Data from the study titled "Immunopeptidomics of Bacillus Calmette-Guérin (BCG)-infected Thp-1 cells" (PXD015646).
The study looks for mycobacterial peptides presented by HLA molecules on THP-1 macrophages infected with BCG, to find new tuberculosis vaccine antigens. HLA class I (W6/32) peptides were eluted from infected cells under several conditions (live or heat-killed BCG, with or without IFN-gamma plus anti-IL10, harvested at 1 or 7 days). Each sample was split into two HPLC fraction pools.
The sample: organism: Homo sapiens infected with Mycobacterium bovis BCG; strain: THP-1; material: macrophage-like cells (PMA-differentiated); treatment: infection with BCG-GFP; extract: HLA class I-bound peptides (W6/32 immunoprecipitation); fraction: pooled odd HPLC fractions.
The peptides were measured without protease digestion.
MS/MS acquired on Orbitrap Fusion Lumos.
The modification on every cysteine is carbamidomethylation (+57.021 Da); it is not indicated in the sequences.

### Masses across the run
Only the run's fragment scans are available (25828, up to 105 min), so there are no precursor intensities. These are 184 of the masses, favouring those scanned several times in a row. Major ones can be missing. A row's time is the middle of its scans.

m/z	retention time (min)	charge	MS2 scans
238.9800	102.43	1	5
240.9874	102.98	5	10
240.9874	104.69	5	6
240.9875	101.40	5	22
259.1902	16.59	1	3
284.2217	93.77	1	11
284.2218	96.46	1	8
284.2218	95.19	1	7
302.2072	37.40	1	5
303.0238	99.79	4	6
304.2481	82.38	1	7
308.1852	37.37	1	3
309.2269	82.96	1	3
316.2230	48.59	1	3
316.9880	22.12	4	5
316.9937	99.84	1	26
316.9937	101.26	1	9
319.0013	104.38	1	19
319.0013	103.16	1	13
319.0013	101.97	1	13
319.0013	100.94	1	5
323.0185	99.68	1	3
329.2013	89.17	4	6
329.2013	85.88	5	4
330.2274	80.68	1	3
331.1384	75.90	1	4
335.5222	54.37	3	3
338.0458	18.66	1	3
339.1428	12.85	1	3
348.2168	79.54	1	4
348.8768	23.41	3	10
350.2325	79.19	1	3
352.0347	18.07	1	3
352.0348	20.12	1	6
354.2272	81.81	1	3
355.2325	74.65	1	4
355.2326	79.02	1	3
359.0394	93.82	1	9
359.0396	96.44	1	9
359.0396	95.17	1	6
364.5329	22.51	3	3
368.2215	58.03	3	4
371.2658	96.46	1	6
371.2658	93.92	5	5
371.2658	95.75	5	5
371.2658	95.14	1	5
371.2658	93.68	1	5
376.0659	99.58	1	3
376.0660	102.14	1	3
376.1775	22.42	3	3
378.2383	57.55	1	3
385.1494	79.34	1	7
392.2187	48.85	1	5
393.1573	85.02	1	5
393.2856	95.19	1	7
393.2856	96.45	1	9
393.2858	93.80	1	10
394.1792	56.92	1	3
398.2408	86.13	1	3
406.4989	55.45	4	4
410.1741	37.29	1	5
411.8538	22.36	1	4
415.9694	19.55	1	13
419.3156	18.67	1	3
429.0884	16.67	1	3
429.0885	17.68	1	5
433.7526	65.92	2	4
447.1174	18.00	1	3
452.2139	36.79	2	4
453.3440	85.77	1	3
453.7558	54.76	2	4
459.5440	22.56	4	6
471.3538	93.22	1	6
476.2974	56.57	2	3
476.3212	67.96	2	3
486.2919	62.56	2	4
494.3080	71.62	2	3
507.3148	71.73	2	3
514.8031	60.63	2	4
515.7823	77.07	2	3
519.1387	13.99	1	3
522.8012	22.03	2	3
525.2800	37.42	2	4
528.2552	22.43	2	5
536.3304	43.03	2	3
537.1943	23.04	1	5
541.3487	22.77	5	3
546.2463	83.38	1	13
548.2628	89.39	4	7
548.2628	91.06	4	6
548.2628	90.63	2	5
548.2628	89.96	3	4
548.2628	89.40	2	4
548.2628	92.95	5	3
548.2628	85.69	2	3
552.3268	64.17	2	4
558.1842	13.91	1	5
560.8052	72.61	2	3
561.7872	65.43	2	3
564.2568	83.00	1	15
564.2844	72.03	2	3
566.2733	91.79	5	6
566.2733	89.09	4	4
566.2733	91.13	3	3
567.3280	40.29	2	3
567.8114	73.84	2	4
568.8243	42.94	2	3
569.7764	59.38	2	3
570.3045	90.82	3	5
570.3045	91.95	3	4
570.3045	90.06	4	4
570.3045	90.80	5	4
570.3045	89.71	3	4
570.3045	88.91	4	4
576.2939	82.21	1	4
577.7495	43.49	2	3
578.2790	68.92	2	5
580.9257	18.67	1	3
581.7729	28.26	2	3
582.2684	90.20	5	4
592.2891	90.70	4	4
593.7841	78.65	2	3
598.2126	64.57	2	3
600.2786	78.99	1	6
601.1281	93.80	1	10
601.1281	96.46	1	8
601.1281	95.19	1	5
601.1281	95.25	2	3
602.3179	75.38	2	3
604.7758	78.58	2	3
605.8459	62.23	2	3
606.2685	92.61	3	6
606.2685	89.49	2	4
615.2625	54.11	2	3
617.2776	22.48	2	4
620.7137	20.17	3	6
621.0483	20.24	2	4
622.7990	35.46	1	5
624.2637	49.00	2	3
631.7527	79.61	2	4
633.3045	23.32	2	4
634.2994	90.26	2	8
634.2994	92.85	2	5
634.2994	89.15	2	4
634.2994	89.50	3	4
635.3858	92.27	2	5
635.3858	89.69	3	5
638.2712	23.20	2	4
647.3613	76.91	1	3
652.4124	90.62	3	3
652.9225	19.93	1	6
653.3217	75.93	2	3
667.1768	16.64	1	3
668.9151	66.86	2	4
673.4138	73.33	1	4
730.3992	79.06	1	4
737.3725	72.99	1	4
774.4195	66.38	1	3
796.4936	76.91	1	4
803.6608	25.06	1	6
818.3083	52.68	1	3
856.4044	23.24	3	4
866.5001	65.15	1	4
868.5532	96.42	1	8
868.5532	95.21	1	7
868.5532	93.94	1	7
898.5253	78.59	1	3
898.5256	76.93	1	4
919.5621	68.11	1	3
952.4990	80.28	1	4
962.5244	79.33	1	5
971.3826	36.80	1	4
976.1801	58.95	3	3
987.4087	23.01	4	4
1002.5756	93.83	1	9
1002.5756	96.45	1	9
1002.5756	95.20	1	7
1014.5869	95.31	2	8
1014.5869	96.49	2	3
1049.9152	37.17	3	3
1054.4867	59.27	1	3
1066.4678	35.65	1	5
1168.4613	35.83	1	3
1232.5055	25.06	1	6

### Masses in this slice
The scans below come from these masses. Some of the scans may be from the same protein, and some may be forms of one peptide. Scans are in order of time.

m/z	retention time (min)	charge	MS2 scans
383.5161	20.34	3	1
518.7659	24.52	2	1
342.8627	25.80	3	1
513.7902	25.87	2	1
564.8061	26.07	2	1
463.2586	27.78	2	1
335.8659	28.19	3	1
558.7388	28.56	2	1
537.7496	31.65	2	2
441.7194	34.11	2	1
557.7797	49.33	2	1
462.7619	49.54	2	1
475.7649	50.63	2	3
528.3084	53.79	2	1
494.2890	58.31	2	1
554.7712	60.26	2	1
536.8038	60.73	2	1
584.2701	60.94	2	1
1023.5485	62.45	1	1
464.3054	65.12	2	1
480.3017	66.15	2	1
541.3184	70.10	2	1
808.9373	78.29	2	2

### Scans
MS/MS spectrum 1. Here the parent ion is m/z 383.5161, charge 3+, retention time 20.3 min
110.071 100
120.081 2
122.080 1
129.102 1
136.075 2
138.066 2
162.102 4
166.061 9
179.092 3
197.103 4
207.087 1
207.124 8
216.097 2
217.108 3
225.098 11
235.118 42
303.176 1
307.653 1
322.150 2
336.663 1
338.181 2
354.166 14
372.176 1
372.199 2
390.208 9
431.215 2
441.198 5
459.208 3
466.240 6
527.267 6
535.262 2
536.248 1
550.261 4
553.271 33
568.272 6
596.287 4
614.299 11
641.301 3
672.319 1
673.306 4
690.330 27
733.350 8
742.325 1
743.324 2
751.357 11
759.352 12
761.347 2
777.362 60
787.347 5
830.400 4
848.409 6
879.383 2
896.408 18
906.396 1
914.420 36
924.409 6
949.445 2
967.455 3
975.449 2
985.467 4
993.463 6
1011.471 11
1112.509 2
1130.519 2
Peptide call: HPHSHSQRY
P(correct): 0.99
From: Zinc transporter ZIP6 (SLC39A6, Q13433, Homo sapiens)
Peak assignments: y2 (338.181), y3 (466.240), y4 (553.271), y5 (690.330), y6 (777.362), y7 (914.420), y8 (1011.471), b2 (235.118), b3 (372.176), b4 (459.208), b8 (967.455), y4-H2O (535.262), y4-NH3 (536.248), y5-H2O (672.319), y5-NH3 (673.306), y5-H2O(2+) (336.663), y6-H2O (759.352), y7-H2O (896.408), y8-H2O (993.463), b2-H2O (217.108), b3-H2O (354.166), b4-H2O (441.198), b8-H2O (949.445), a2 (207.124), a4 (431.215), int. HS-CO (197.103), int. HS-H2O (207.087), int. SQ (216.097), int. HS (225.098), int. PHS (322.150), int. SQR (372.199), H immonium (110.071), Y immonium (136.075)

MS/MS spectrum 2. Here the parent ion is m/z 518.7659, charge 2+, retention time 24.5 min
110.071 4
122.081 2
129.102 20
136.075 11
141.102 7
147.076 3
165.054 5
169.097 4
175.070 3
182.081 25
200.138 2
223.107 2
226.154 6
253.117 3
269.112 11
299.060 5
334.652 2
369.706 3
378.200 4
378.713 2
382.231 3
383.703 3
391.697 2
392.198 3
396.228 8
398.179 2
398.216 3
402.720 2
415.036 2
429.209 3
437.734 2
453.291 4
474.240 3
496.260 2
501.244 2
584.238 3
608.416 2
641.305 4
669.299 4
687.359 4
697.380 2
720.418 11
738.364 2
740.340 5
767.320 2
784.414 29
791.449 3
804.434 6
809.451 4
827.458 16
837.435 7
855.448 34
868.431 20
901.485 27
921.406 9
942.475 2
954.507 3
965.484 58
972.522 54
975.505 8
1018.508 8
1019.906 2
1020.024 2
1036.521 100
Peptide call: APKRPM(+15.99)SAY
P(correct): 0.99
From: FACT complex subunit SSRP1 (SSRP1, Q08945, Homo sapiens)
Peak assignments: y1 (182.081), y2 (253.117), y5 (584.238), y6 (740.340), y7 (868.431), y8 (965.484), b2 (169.097), b4 (453.291), b6 (697.380), b7 (784.414), b8 (855.448), y7-CH4SO (804.434), y8-CH4SO (901.485), y8-H2O(2+) (474.240), b7-CH4SO (720.418), b7-H2O(2+) (383.703), b8-CH4SO (791.449), b8-H2O (837.435), a2 (141.102), a8 (827.458), precursor (1036.521), Y immonium (136.075)

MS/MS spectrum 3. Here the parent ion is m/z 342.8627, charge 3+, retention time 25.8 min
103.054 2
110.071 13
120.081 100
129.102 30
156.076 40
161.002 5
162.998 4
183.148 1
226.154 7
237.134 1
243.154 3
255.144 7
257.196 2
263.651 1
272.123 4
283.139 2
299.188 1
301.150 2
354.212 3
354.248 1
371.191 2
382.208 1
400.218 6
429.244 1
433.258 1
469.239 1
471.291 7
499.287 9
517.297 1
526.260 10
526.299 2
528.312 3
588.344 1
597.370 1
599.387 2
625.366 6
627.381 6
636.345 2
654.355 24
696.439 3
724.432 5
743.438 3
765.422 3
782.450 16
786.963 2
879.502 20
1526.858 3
Peptide call: FPKKGDVVH
P(correct): 0.99
From: Peptidyl-prolyl cis-trans isomerase FKBP3 (FKBP3, Q00688, Homo sapiens)
Peak assignments: y1 (156.076), y2 (255.144), y3 (354.212), y4 (469.239), y5 (526.260), y6 (654.355), y7 (782.450), y8 (879.502), y2-H2O (237.134), y6-H2O (636.345), y7-NH3 (765.422), int. PK (226.154), int. KK (257.196), int. GDV (272.123), int. KGD (301.150), int. PKK (354.248), int. GDVV (371.191), int. KGDV (400.218), int. KKGD (429.244), int. PKKGD (526.299), int. PKKGDV (625.366), H immonium (110.071), F immonium (120.081)

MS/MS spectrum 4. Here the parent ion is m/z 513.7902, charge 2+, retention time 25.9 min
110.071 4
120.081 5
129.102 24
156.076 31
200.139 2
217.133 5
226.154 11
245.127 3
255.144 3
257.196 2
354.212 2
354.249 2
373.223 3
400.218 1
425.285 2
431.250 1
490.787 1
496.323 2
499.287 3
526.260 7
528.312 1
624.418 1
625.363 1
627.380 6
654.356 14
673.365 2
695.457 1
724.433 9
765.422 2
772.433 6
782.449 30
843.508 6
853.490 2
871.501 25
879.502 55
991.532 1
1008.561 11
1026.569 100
The same neutral mass as scan 3, in a different charge state and at about the same time. Shared peaks include scan 3's y1, y2, y3, y5, y6, y7 and y8.
Peptide call: FPKKGDVVH
P(correct): 0.99
From: Peptidyl-prolyl cis-trans isomerase FKBP3 (FKBP3, Q00688, Homo sapiens)
Peak assignments: y1 (156.076), y2 (255.144), y3 (354.212), y5 (526.260), y6 (654.356), y7 (782.449), y8 (879.502), b2 (245.127), b3 (373.223), b6 (673.365), b7 (772.433), b8 (871.501), y7-NH3 (765.422), y8-H2O(2+) (431.250), b8-H2O (853.490), a2 (217.133), a8 (843.508), precursor (1026.569), int. PK (226.154), int. KK (257.196), int. PKK (354.249), int. KGDV (400.218), int. PKKGDV (625.363), H immonium (110.071), F immonium (120.081)

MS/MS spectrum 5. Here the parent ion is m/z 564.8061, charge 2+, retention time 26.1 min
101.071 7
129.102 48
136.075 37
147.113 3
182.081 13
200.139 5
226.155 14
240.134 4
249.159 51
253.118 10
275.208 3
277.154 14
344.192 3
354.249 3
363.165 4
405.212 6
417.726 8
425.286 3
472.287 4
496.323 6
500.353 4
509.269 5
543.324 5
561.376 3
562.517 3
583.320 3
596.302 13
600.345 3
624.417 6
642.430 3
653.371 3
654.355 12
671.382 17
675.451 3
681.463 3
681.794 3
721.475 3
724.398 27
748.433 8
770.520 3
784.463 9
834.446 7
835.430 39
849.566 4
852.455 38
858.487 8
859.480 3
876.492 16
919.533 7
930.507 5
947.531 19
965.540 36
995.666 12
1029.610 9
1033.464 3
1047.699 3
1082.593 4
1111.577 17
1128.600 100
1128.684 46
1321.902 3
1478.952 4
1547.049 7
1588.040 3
Peptide call: YLQKSKQAY
P(correct): 0.99
From: TATA box-binding protein-associated factor RNA polymerase I subunit B (TAF1B, Q53T94, Homo sapiens)
Peak assignments: y1 (182.081), y2 (253.118), y4 (509.269), y5 (596.302), y6 (724.398), y7 (852.455), y8 (965.540), b2 (277.154), b3 (405.212), b6 (748.433), b7 (876.492), b8 (947.531), y3-H2O (363.165), y7-H2O (834.446), y7-NH3 (835.430), y7-H2O(2+) (417.726), b7-H2O (858.487), b8-NH3 (930.507), a2 (249.159), a8 (919.533), precursor (1128.600), int. QKS (344.192), int. QKSK (472.287), Q immonium (101.071), Y immonium (136.075)

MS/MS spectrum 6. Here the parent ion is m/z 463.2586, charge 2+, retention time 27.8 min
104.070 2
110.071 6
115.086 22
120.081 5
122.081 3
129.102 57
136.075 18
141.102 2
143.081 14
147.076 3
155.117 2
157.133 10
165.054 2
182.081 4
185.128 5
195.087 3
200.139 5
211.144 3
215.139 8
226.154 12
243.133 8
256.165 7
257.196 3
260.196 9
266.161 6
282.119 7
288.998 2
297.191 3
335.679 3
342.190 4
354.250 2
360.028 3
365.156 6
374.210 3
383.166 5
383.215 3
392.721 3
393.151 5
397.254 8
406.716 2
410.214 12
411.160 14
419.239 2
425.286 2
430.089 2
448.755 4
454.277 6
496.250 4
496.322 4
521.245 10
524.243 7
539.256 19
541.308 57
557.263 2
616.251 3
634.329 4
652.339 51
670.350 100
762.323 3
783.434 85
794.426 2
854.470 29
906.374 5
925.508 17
Peptide call: AAIESGHKL
P(correct): 0.99
From: Peroxisome proliferator-activated receptor gamma coactivator-related protein 1 (PPRC1, Q5VV67, Homo sapiens)
Peak assignments: y2 (260.196), y3 (397.254), y4 (454.277), y5 (541.308), y6 (670.350), y6(2+) (335.679), y7 (783.434), y8 (854.470), b2 (143.081), b3 (256.165), y6-H2O (652.339), y7-H2O(2+) (383.215), a2 (115.086), precursor (925.508), int. AI-CO (157.133), int. AI (185.128), int. GH (195.087), int. IE-CO (215.139), int. IE (243.133), int. HK (266.161), int. SGH (282.119), int. SGHK (410.214), int. ESGH (411.160), H immonium (110.071)

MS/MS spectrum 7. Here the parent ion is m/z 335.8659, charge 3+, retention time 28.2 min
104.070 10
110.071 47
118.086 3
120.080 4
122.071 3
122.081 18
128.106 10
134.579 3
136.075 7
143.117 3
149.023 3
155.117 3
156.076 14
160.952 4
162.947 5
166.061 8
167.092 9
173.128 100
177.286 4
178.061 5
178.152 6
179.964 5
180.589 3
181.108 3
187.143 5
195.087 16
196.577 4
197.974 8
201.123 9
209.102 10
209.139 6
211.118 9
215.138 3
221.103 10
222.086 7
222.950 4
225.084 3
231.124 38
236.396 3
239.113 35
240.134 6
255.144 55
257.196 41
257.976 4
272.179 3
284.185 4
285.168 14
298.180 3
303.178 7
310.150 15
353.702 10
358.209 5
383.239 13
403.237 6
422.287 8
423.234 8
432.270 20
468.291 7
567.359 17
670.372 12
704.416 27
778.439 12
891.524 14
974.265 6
Peptide call: SITHALKHV
P(correct): 0.99
From: Adenylyl cyclase-associated protein 1 (CAP1, Q01518, Homo sapiens)
Peak assignments: y1 (118.086), y2 (255.144), y3 (383.239), y5 (567.359), y5(2+) (284.185), y6 (704.416), y7(2+) (403.237), b2 (201.123), a2 (173.128), int. THA (310.150), int. ITHA (423.234), H immonium (110.071)

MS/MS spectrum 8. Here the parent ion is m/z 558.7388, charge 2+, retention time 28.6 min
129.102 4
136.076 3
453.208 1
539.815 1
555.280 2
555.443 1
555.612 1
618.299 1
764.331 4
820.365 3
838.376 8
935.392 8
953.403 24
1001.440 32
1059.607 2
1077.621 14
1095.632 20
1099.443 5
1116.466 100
Peptide call: DGYGRDRDY
P(correct): 0.99
From: RNA-binding motif protein, X chromosome (RBMX, P38159, Homo sapiens) (or a close relative)
Peak assignments: y3 (453.208), y8 (1001.440), b7 (820.365), b8 (935.392), y6-NH3 (764.331), precursor (1116.466), Y immonium (136.076)

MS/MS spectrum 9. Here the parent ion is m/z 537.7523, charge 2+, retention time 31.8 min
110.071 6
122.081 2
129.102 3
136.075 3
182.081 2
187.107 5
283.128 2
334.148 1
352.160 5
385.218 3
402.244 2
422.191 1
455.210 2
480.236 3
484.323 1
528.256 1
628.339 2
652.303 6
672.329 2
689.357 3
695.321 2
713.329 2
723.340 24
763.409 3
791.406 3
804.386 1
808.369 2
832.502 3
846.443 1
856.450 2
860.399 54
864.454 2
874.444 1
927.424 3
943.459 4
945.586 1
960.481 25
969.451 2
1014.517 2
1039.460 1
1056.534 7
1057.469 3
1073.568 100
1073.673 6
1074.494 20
Peptide call: DVHADRNTF
P(correct): 0.99
From: AMP deaminase 2 (AMPD2, Q01433, Homo sapiens)
Peak assignments: y5 (652.303), y6 (723.340), y7 (860.399), y8(2+) (480.236), b3 (352.160), b7 (808.369), b8(2+) (455.210), y7-NH3(2+) (422.191), b3-H2O (334.148), a2 (187.107), precursor (1074.494), H immonium (110.071)

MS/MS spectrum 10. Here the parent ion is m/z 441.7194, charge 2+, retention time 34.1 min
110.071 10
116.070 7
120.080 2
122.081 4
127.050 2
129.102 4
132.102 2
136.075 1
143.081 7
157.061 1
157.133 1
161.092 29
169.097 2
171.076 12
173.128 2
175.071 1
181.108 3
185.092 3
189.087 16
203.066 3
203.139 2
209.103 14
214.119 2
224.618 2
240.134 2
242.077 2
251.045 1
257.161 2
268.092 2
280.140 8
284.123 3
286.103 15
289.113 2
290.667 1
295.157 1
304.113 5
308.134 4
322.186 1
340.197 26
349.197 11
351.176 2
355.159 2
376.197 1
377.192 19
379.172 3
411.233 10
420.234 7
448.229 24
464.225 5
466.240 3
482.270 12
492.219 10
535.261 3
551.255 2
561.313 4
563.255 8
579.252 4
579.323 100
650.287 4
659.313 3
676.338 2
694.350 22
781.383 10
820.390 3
Peptide call: TSDPAAHAL
P(correct): 0.99
From: Rho GTPase-activating protein 9 (ARHGAP9, Q9BRR9, Homo sapiens)
Peak assignments: y1 (132.102), y2 (203.139), y3 (340.197), y4 (411.233), y5 (482.270), y6 (579.323), y7 (694.350), y8 (781.383), b2 (189.087), b3 (304.113), y3-H2O (322.186), y7-H2O (676.338), b2-H2O (171.076), b3-H2O (286.103), a2 (161.092), int. AA (143.081), int. PA (169.097), int. SD-CO (175.071), int. AH-CO (181.108), int. SD (203.066), int. AH (209.103), int. PAA (240.134), int. AAH (280.140), int. DPA (284.123), int. AAHA (351.176), int. DPAA (355.159), int. PAAH (377.192), int. PAAHA (448.229), H immonium (110.071)

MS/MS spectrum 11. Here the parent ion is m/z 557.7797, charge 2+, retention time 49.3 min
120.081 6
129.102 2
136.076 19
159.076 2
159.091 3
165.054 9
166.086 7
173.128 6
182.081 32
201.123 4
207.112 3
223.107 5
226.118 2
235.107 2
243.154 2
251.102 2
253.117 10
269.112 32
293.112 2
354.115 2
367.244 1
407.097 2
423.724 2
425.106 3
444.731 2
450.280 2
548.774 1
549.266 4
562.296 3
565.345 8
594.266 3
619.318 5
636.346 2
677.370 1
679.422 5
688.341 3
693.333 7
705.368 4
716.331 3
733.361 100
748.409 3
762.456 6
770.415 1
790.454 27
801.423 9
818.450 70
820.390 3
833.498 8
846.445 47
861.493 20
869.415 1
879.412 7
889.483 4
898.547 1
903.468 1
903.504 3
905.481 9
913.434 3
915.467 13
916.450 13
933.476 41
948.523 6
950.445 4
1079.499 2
Peptide call: LREYGNISY
P(correct): 0.99
From: Transmembrane protein 185A (TMEM185A, Q8NFB2, Homo sapiens) (or a close relative)
Peak assignments: y1 (182.081), y2 (269.112), b4 (562.296), b5 (619.318), b6 (733.361), b7 (846.445), b7(2+) (423.724), b8 (933.476), y2-H2O (251.102), b8-H2O (915.467), b8-NH3 (916.450), a6 (705.368), a7 (818.450), a8 (905.481), precursor-H2O(2+) (548.774), precursor-NH3(2+) (549.266), int. IS-CO (173.128), int. IS (201.123), int. EY (293.112), Y immonium (136.076)
Apparently also in the isolation window: LPRPTPQASF/2 at m/z 557.31, with y1 (166.086), y2 (253.117), b3 (367.244), b5 (565.345), b7 (790.454), b8 (861.493), y8 (903.468), b9 (948.523)

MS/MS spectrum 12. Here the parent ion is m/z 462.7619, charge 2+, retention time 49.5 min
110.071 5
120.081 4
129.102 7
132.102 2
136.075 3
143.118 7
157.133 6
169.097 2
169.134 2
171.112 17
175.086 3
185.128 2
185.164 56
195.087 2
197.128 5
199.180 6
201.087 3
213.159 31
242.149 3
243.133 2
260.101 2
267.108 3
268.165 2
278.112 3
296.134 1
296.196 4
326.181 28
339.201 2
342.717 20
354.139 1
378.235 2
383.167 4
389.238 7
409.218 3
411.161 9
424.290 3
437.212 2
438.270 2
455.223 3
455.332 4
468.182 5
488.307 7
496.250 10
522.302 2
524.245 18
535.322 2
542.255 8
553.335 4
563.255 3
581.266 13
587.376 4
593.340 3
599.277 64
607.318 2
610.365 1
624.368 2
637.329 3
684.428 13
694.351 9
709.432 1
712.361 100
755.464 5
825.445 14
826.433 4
Peptide call: VLIGSEHGL
P(correct): 0.99
From: Elongator complex protein 1 (ELP1, O95163, Homo sapiens)
Peak assignments: y1 (132.102), y3 (326.181), y4 (455.223), y5 (542.255), y6 (599.277), y7 (712.361), y8 (825.445), b2 (213.159), y2-H2O (171.112), y4-H2O (437.212), y5-H2O (524.245), y6-H2O (581.266), y7-H2O (694.351), a2 (185.164), int. HG (195.087), int. EH (267.108), int. SEH (354.139), int. GSEH (411.161), H immonium (110.071)

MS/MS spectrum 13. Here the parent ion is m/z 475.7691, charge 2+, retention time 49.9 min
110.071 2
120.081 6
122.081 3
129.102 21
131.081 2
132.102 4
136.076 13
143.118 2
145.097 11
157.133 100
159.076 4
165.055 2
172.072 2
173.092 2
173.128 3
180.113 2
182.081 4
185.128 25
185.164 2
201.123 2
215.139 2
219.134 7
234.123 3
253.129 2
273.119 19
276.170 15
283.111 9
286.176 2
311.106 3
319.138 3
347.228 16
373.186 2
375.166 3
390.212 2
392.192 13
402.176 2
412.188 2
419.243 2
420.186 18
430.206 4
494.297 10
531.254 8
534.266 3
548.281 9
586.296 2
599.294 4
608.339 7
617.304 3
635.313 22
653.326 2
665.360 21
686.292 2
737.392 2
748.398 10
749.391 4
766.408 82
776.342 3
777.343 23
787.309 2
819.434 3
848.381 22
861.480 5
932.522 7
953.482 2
Peptide call: AITGNFKSL
P(correct): 0.99
From: Nuclear pore complex protein Nup155 (NUP155, O75694, Homo sapiens)
Peak assignments: y1 (132.102), y2 (219.134), y3 (347.228), y4 (494.297), y5 (608.339), y6 (665.360), y7 (766.408), b2 (185.128), b3 (286.176), b8 (819.434), y2-H2O (201.123), y7-H2O (748.398), y8-H2O (861.480), b6-H2O (586.296), a2 (157.133), int. TG-CO (131.081), int. TG (159.076), int. GN (172.072), int. IT (215.139), int. TGN (273.119), int. FK (276.170), int. GNF (319.138), int. NFK (390.212), int. TGNF (420.186), F immonium (120.081)

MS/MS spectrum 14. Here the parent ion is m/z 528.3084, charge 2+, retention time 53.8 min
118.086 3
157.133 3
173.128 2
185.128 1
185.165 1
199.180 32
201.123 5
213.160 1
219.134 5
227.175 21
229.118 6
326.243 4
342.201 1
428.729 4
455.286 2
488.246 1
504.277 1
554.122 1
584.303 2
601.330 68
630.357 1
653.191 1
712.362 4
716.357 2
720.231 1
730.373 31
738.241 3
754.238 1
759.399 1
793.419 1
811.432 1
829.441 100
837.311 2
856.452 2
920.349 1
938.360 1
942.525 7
Peptide call: LIVEPSREL
P(correct): 0.99
From: ATP-dependent RNA helicase DDX1 (DDX1, Q92499, Homo sapiens)
Peak assignments: y4 (504.277), y5 (601.330), y6 (730.373), y7 (829.441), y8 (942.525), b2 (227.175), b3 (326.243), b4 (455.286), y5-NH3 (584.303), y6-H2O (712.362), y7-H2O (811.432), a2 (199.180), int. IV-CO (185.165), int. VE-CO (201.123), int. IV (213.160), int. VE (229.118), int. IVE (342.201)

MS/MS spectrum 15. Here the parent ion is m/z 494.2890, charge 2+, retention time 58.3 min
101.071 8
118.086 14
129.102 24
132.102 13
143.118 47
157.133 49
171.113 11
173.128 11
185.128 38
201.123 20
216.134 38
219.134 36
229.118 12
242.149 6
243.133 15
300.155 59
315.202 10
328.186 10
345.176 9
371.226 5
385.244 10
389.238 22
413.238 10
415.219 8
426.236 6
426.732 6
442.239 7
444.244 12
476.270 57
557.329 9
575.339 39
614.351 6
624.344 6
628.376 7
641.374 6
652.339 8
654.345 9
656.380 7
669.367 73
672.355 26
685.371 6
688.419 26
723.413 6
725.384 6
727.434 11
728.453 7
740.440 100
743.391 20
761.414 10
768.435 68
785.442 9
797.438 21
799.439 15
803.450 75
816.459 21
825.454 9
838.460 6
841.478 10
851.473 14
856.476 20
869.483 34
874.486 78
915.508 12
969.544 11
Peptide call: IADLVSKEL
P(correct): 0.99
From: General transcription and DNA repair factor IIH helicase subunit XPD (ERCC2, P18074, Homo sapiens)
Peak assignments: y1 (132.102), y3 (389.238), y4 (476.270), y5 (575.339), y6 (688.419), y7 (803.450), y8 (874.486), b2 (185.128), b3 (300.155), b4 (413.238), b7 (727.434), b8 (856.476), y2-H2O (243.133), y3-H2O (371.226), y5-H2O (557.329), y7-H2O (785.442), b8-H2O (838.460), a2 (157.133), a4 (385.244), int. VSK (315.202), int. DLV (328.186), int. SKE (345.176), int. DLVS (415.219), int. VSKE (444.244)

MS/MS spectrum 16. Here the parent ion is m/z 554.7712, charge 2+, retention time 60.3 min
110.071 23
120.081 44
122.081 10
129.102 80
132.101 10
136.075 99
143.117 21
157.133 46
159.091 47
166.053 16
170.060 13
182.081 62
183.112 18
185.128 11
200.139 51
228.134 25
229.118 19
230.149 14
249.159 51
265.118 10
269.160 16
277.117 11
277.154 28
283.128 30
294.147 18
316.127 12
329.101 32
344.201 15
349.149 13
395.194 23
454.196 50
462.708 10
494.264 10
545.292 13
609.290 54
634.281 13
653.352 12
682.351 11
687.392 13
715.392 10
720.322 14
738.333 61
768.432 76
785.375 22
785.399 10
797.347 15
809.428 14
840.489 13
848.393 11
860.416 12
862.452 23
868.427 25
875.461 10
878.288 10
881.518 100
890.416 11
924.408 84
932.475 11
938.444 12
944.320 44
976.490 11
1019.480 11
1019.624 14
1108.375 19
Peptide call: ALWEDVTKM(+15.99)
P(correct): 0.99
From: Zinc finger protein 69 homolog B (ZFP69B, Q9UJL9, Homo sapiens)
Peak assignments: y1 (166.053), y2 (294.147), y3 (395.194), y4 (494.264), y5 (609.290), y6 (738.333), y7 (924.408), y7(2+) (462.708), b2 (185.128), y2-CH4SO (230.149), y5-CH4SO (545.292), y6-H2O (720.322), y7-CH4SO (860.416), y7-NH3(2+) (454.196), y8-H2O (1019.480), a2 (157.133), W immonium (159.091)

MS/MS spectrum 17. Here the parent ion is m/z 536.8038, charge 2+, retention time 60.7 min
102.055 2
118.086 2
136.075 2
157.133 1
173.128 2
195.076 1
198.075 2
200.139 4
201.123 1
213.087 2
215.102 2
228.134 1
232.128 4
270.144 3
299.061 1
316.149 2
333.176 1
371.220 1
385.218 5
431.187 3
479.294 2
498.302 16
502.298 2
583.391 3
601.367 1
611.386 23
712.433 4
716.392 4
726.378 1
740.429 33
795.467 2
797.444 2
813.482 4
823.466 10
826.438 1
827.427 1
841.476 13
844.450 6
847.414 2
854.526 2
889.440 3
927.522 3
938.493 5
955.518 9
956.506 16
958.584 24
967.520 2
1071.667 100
Peptide call: RLDIIETNV
P(correct): 0.99
From: Elongator complex protein 1 (ELP1, O95163, Homo sapiens)
Peak assignments: y1 (118.086), y2 (232.128), y3 (333.176), b3 (385.218), b4 (498.302), b5 (611.386), b6 (740.429), b7 (841.476), b8 (955.518), y2-NH3 (215.102), y3-NH3 (316.149), b7-H2O (823.466), b8-NH3 (938.493), a5 (583.391), a6 (712.433), a7 (813.482), a8 (927.522), E immonium (102.055)

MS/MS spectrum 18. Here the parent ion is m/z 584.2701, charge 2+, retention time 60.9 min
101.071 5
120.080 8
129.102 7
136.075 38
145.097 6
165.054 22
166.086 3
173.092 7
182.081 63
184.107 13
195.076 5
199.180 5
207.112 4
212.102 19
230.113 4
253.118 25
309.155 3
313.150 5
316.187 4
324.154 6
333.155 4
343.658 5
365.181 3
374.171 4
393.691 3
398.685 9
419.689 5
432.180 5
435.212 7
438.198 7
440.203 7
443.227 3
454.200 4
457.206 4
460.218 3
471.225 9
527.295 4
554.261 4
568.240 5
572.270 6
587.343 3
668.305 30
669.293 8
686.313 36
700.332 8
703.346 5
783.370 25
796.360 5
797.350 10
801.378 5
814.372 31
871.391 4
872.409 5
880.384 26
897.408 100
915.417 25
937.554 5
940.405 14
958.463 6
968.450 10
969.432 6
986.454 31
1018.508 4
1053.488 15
Peptide call: NPPEFTQTAY
P(correct): 0.99
From: Protocadherin Fat 1 (FAT1, Q14517, Homo sapiens)
Peak assignments: y1 (182.081), y2 (253.118), y9 (1053.488), b2 (212.102), b3 (309.155), b4 (438.198), b6 (686.313), b7 (814.372), b8 (915.417), b9 (986.454), b2-NH3 (195.076), b5-NH3 (568.240), b6-H2O (668.305), b6-NH3 (669.293), b7-H2O (796.360), b7-NH3 (797.350), b8-H2O (897.408), b9-H2O (968.450), b9-NH3 (969.432), a2 (184.107), a9 (958.463), int. TA-CO (145.097), int. TA (173.092), int. TQ (230.113), int. PPE (324.154), int. PEF (374.171), int. PPEF (471.225), int. PPEFT (572.270), int. PPEFTQ (700.332), Q immonium (101.071), F immonium (120.080), Y immonium (136.075)

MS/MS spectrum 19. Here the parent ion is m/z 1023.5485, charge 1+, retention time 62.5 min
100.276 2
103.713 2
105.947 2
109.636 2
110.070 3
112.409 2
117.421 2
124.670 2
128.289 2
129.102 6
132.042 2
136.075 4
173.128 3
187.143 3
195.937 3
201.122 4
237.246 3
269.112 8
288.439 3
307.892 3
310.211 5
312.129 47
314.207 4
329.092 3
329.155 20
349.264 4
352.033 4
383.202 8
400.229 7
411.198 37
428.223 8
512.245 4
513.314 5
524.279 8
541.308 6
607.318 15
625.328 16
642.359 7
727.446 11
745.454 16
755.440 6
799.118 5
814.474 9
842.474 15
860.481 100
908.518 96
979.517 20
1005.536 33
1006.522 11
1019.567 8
Peptide call: DGRVITLSY
P(correct): 0.99
From: Mediator of RNA polymerase II transcription subunit 17 (MED17, Q9NVC6, Homo sapiens)
Peak assignments: y2 (269.112), y8 (908.518), b3 (329.155), b4 (428.223), b5 (541.308), b6 (642.359), b7 (755.440), b8 (842.474), b4-NH3 (411.198), b5-NH3 (524.279), b6-NH3 (625.328), a4 (400.229), a5 (513.314), a7 (727.446), a8 (814.474), precursor-H2O (1005.536), precursor-NH3 (1006.522), int. LS-CO (173.128), int. LS (201.122), int. VIT (314.207), Y immonium (136.075)

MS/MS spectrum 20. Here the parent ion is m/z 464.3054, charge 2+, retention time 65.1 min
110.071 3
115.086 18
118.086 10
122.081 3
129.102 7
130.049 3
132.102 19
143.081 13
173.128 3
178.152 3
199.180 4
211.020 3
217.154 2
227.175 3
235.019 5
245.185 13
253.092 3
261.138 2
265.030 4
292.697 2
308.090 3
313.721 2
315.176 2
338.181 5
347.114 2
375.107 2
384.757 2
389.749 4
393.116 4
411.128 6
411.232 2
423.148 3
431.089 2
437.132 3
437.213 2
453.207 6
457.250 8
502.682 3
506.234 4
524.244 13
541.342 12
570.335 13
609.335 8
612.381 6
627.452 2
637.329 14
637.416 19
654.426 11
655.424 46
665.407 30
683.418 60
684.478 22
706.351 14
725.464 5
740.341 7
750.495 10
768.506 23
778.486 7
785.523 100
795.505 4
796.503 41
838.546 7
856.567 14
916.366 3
Peptide call: AATGRLLLL
P(correct): 0.99
From: Amyloid beta precursor like protein 2 (APLP2, Q06481, Homo sapiens)
Peak assignments: y1 (132.102), y2 (245.185), y5 (627.452), y6 (684.478), y7 (785.523), y8 (856.567), b2 (143.081), b5 (457.250), b6 (570.335), b7 (683.418), b8 (796.503), y2-H2O (227.175), y8-H2O (838.546), b7-H2O (665.407), b8-H2O (778.486), b8-H2O(2+) (389.749), a2 (115.086), a7 (655.424), a8 (768.506), int. TGR (315.176)

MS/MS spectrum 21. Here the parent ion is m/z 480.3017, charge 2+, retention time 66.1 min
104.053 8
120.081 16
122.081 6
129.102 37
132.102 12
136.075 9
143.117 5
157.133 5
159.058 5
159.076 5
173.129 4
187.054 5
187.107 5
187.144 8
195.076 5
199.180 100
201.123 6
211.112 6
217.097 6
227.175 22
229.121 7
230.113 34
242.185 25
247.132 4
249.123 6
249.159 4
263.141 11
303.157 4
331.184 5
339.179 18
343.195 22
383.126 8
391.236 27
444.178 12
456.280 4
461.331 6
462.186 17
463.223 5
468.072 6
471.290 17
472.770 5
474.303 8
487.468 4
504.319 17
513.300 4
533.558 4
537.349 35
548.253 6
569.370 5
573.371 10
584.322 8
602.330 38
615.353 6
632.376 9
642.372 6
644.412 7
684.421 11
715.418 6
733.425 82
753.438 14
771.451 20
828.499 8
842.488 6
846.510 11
Peptide call: LITQLKML
P(correct): 0.99
From: ATP synthase F(0) complex subunit 8 (MT-ATP8, P03928, Homo sapiens)
Peak assignments: y1 (132.102), y2 (263.141), y3 (391.236), y4 (504.319), y5 (632.376), y6 (733.425), y7 (846.510), b2 (227.175), b4 (456.280), b7 (828.499), y5-NH3 (615.353), y6-H2O (715.418), a2 (199.180), precursor-H2O(2+) (471.290), int. TQ (230.113), int. LK (242.185), int. ITQ (343.195), M immonium (104.053)

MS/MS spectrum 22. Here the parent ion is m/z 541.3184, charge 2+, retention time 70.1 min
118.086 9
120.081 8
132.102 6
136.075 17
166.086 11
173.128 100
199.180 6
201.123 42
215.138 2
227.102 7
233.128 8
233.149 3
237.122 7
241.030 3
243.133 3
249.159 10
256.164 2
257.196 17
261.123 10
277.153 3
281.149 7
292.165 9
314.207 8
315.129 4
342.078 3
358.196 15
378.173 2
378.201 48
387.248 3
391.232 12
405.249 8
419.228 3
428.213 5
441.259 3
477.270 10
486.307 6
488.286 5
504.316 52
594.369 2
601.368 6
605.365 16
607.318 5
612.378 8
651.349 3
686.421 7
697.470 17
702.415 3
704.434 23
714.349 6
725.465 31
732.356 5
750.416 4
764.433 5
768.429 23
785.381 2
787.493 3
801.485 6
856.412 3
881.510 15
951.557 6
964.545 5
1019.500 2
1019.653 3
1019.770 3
Peptide call: SLLYKVPYV
P(correct): 0.99
From: Amyloid beta precursor like protein 2 (APLP2, Q06481, Homo sapiens)
Peak assignments: y1 (118.086), y2 (281.149), y3 (378.201), y6 (768.429), y7 (881.510), y7(2+) (441.259), b2 (201.123), b3 (314.207), b4 (477.270), b5 (605.365), b6 (704.434), b7 (801.485), b8 (964.545), b6-H2O (686.421), a2 (173.128), int. PY-CO (233.128), int. LY-CO (249.159), int. PY (261.123), int. LY (277.153), int. YK (292.165), int. YKV (391.232), int. LYK (405.249), int. YKVP (488.286), int. LYKV (504.316), Y immonium (136.075)

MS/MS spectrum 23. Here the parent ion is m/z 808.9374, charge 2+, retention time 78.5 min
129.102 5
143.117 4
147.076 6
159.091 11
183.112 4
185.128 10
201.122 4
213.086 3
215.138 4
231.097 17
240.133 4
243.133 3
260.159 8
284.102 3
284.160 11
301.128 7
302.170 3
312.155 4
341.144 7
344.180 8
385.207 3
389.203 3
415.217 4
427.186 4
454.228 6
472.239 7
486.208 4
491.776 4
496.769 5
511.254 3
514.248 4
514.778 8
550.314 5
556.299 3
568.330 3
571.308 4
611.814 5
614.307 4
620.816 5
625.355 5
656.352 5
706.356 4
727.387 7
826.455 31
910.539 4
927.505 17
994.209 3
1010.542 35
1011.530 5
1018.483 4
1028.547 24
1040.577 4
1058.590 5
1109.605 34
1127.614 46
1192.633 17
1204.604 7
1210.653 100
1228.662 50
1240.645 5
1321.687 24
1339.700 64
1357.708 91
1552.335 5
Peptide call: WNGQKLVTTVTEIAG
P(correct): 0.99
From: Adenylyl cyclase-associated protein 1 (CAP1, Q01518, Homo sapiens)
Peak assignments: y2 (147.076), y3 (260.159), y4 (389.203), b2 (301.128), b4 (486.208), b5 (614.307), b6 (727.387), b7 (826.455), b8 (927.505), b9 (1028.547), b9(2+) (514.778), b10 (1127.614), b11 (1228.662), b12 (1357.708), y5-H2O (472.239), y6-H2O (571.308), b2-NH3 (284.102), b9-H2O (1010.542), b9-NH3 (1011.530), b10-H2O (1109.605), b11-H2O (1210.653), b12-H2O (1339.700), int. VT-H2O (183.112), int. IA (185.128), int. VT (201.122), int. TE-H2O (213.086), int. EI-CO (215.138), int. TE (231.097), int. EI (243.133), int. VTT-H2O (284.160), int. VTT (302.170), int. TEI (344.180), int. TEIA (415.217), W immonium (159.091)

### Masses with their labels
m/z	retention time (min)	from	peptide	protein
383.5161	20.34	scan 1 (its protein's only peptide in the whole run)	HPHSHSQRY	SLC39A6 (rests on one peptide)
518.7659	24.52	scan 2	APKRPM(+15.99)SAY	SSRP1
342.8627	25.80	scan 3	FPKKGDVVH	FKBP3
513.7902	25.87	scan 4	FPKKGDVVH	FKBP3
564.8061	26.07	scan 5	YLQKSKQAY	TAF1B
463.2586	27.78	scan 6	AAIESGHKL	PPRC1
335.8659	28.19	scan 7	SITHALKHV	CAP1
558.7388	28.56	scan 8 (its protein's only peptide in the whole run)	DGYGRDRDY	RBMX (or a close relative) (rests on one peptide)
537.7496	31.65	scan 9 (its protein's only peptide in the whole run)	DVHADRNTF	AMPD2 (rests on one peptide)
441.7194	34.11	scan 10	TSDPAAHAL	ARHGAP9
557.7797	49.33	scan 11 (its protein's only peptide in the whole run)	LREYGNISY	TMEM185A (or a close relative) (rests on one peptide)
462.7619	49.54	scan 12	VLIGSEHGL	ELP1
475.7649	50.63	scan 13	AITGNFKSL	NUP155
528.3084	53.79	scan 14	LIVEPSREL	DDX1
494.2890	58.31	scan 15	IADLVSKEL	ERCC2
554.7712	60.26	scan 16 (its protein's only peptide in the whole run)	ALWEDVTKM(+15.99)	ZFP69B (rests on one peptide)
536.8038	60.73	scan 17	RLDIIETNV	ELP1
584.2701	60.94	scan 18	NPPEFTQTAY	FAT1
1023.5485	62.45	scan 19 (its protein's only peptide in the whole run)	DGRVITLSY	MED17 (rests on one peptide)
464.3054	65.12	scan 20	AATGRLLLL	APLP2
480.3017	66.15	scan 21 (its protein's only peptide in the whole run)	LITQLKML	MT-ATP8 (rests on one peptide)
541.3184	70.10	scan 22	SLLYKVPYV	APLP2
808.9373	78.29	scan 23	WNGQKLVTTVTEIAG	CAP1

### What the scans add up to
- Scans 7 and 23: 2 peptides of Adenylyl cyclase-associated protein 1 (CAP1, Q01518, Homo sapiens). These scans cover residues 266-274 and 461-475 of its 475 residues.
- Scans 12 and 17: 2 peptides of Elongator complex protein 1 (ELP1, O95163, Homo sapiens). These scans cover residues 33-41 and 1101-1109 of its 1332 residues.
- Scans 20 and 22: 2 peptides of Amyloid beta precursor like protein 2 (APLP2, Q06481, Homo sapiens). These scans cover residues 10-18 and 545-553 of its 763 residues.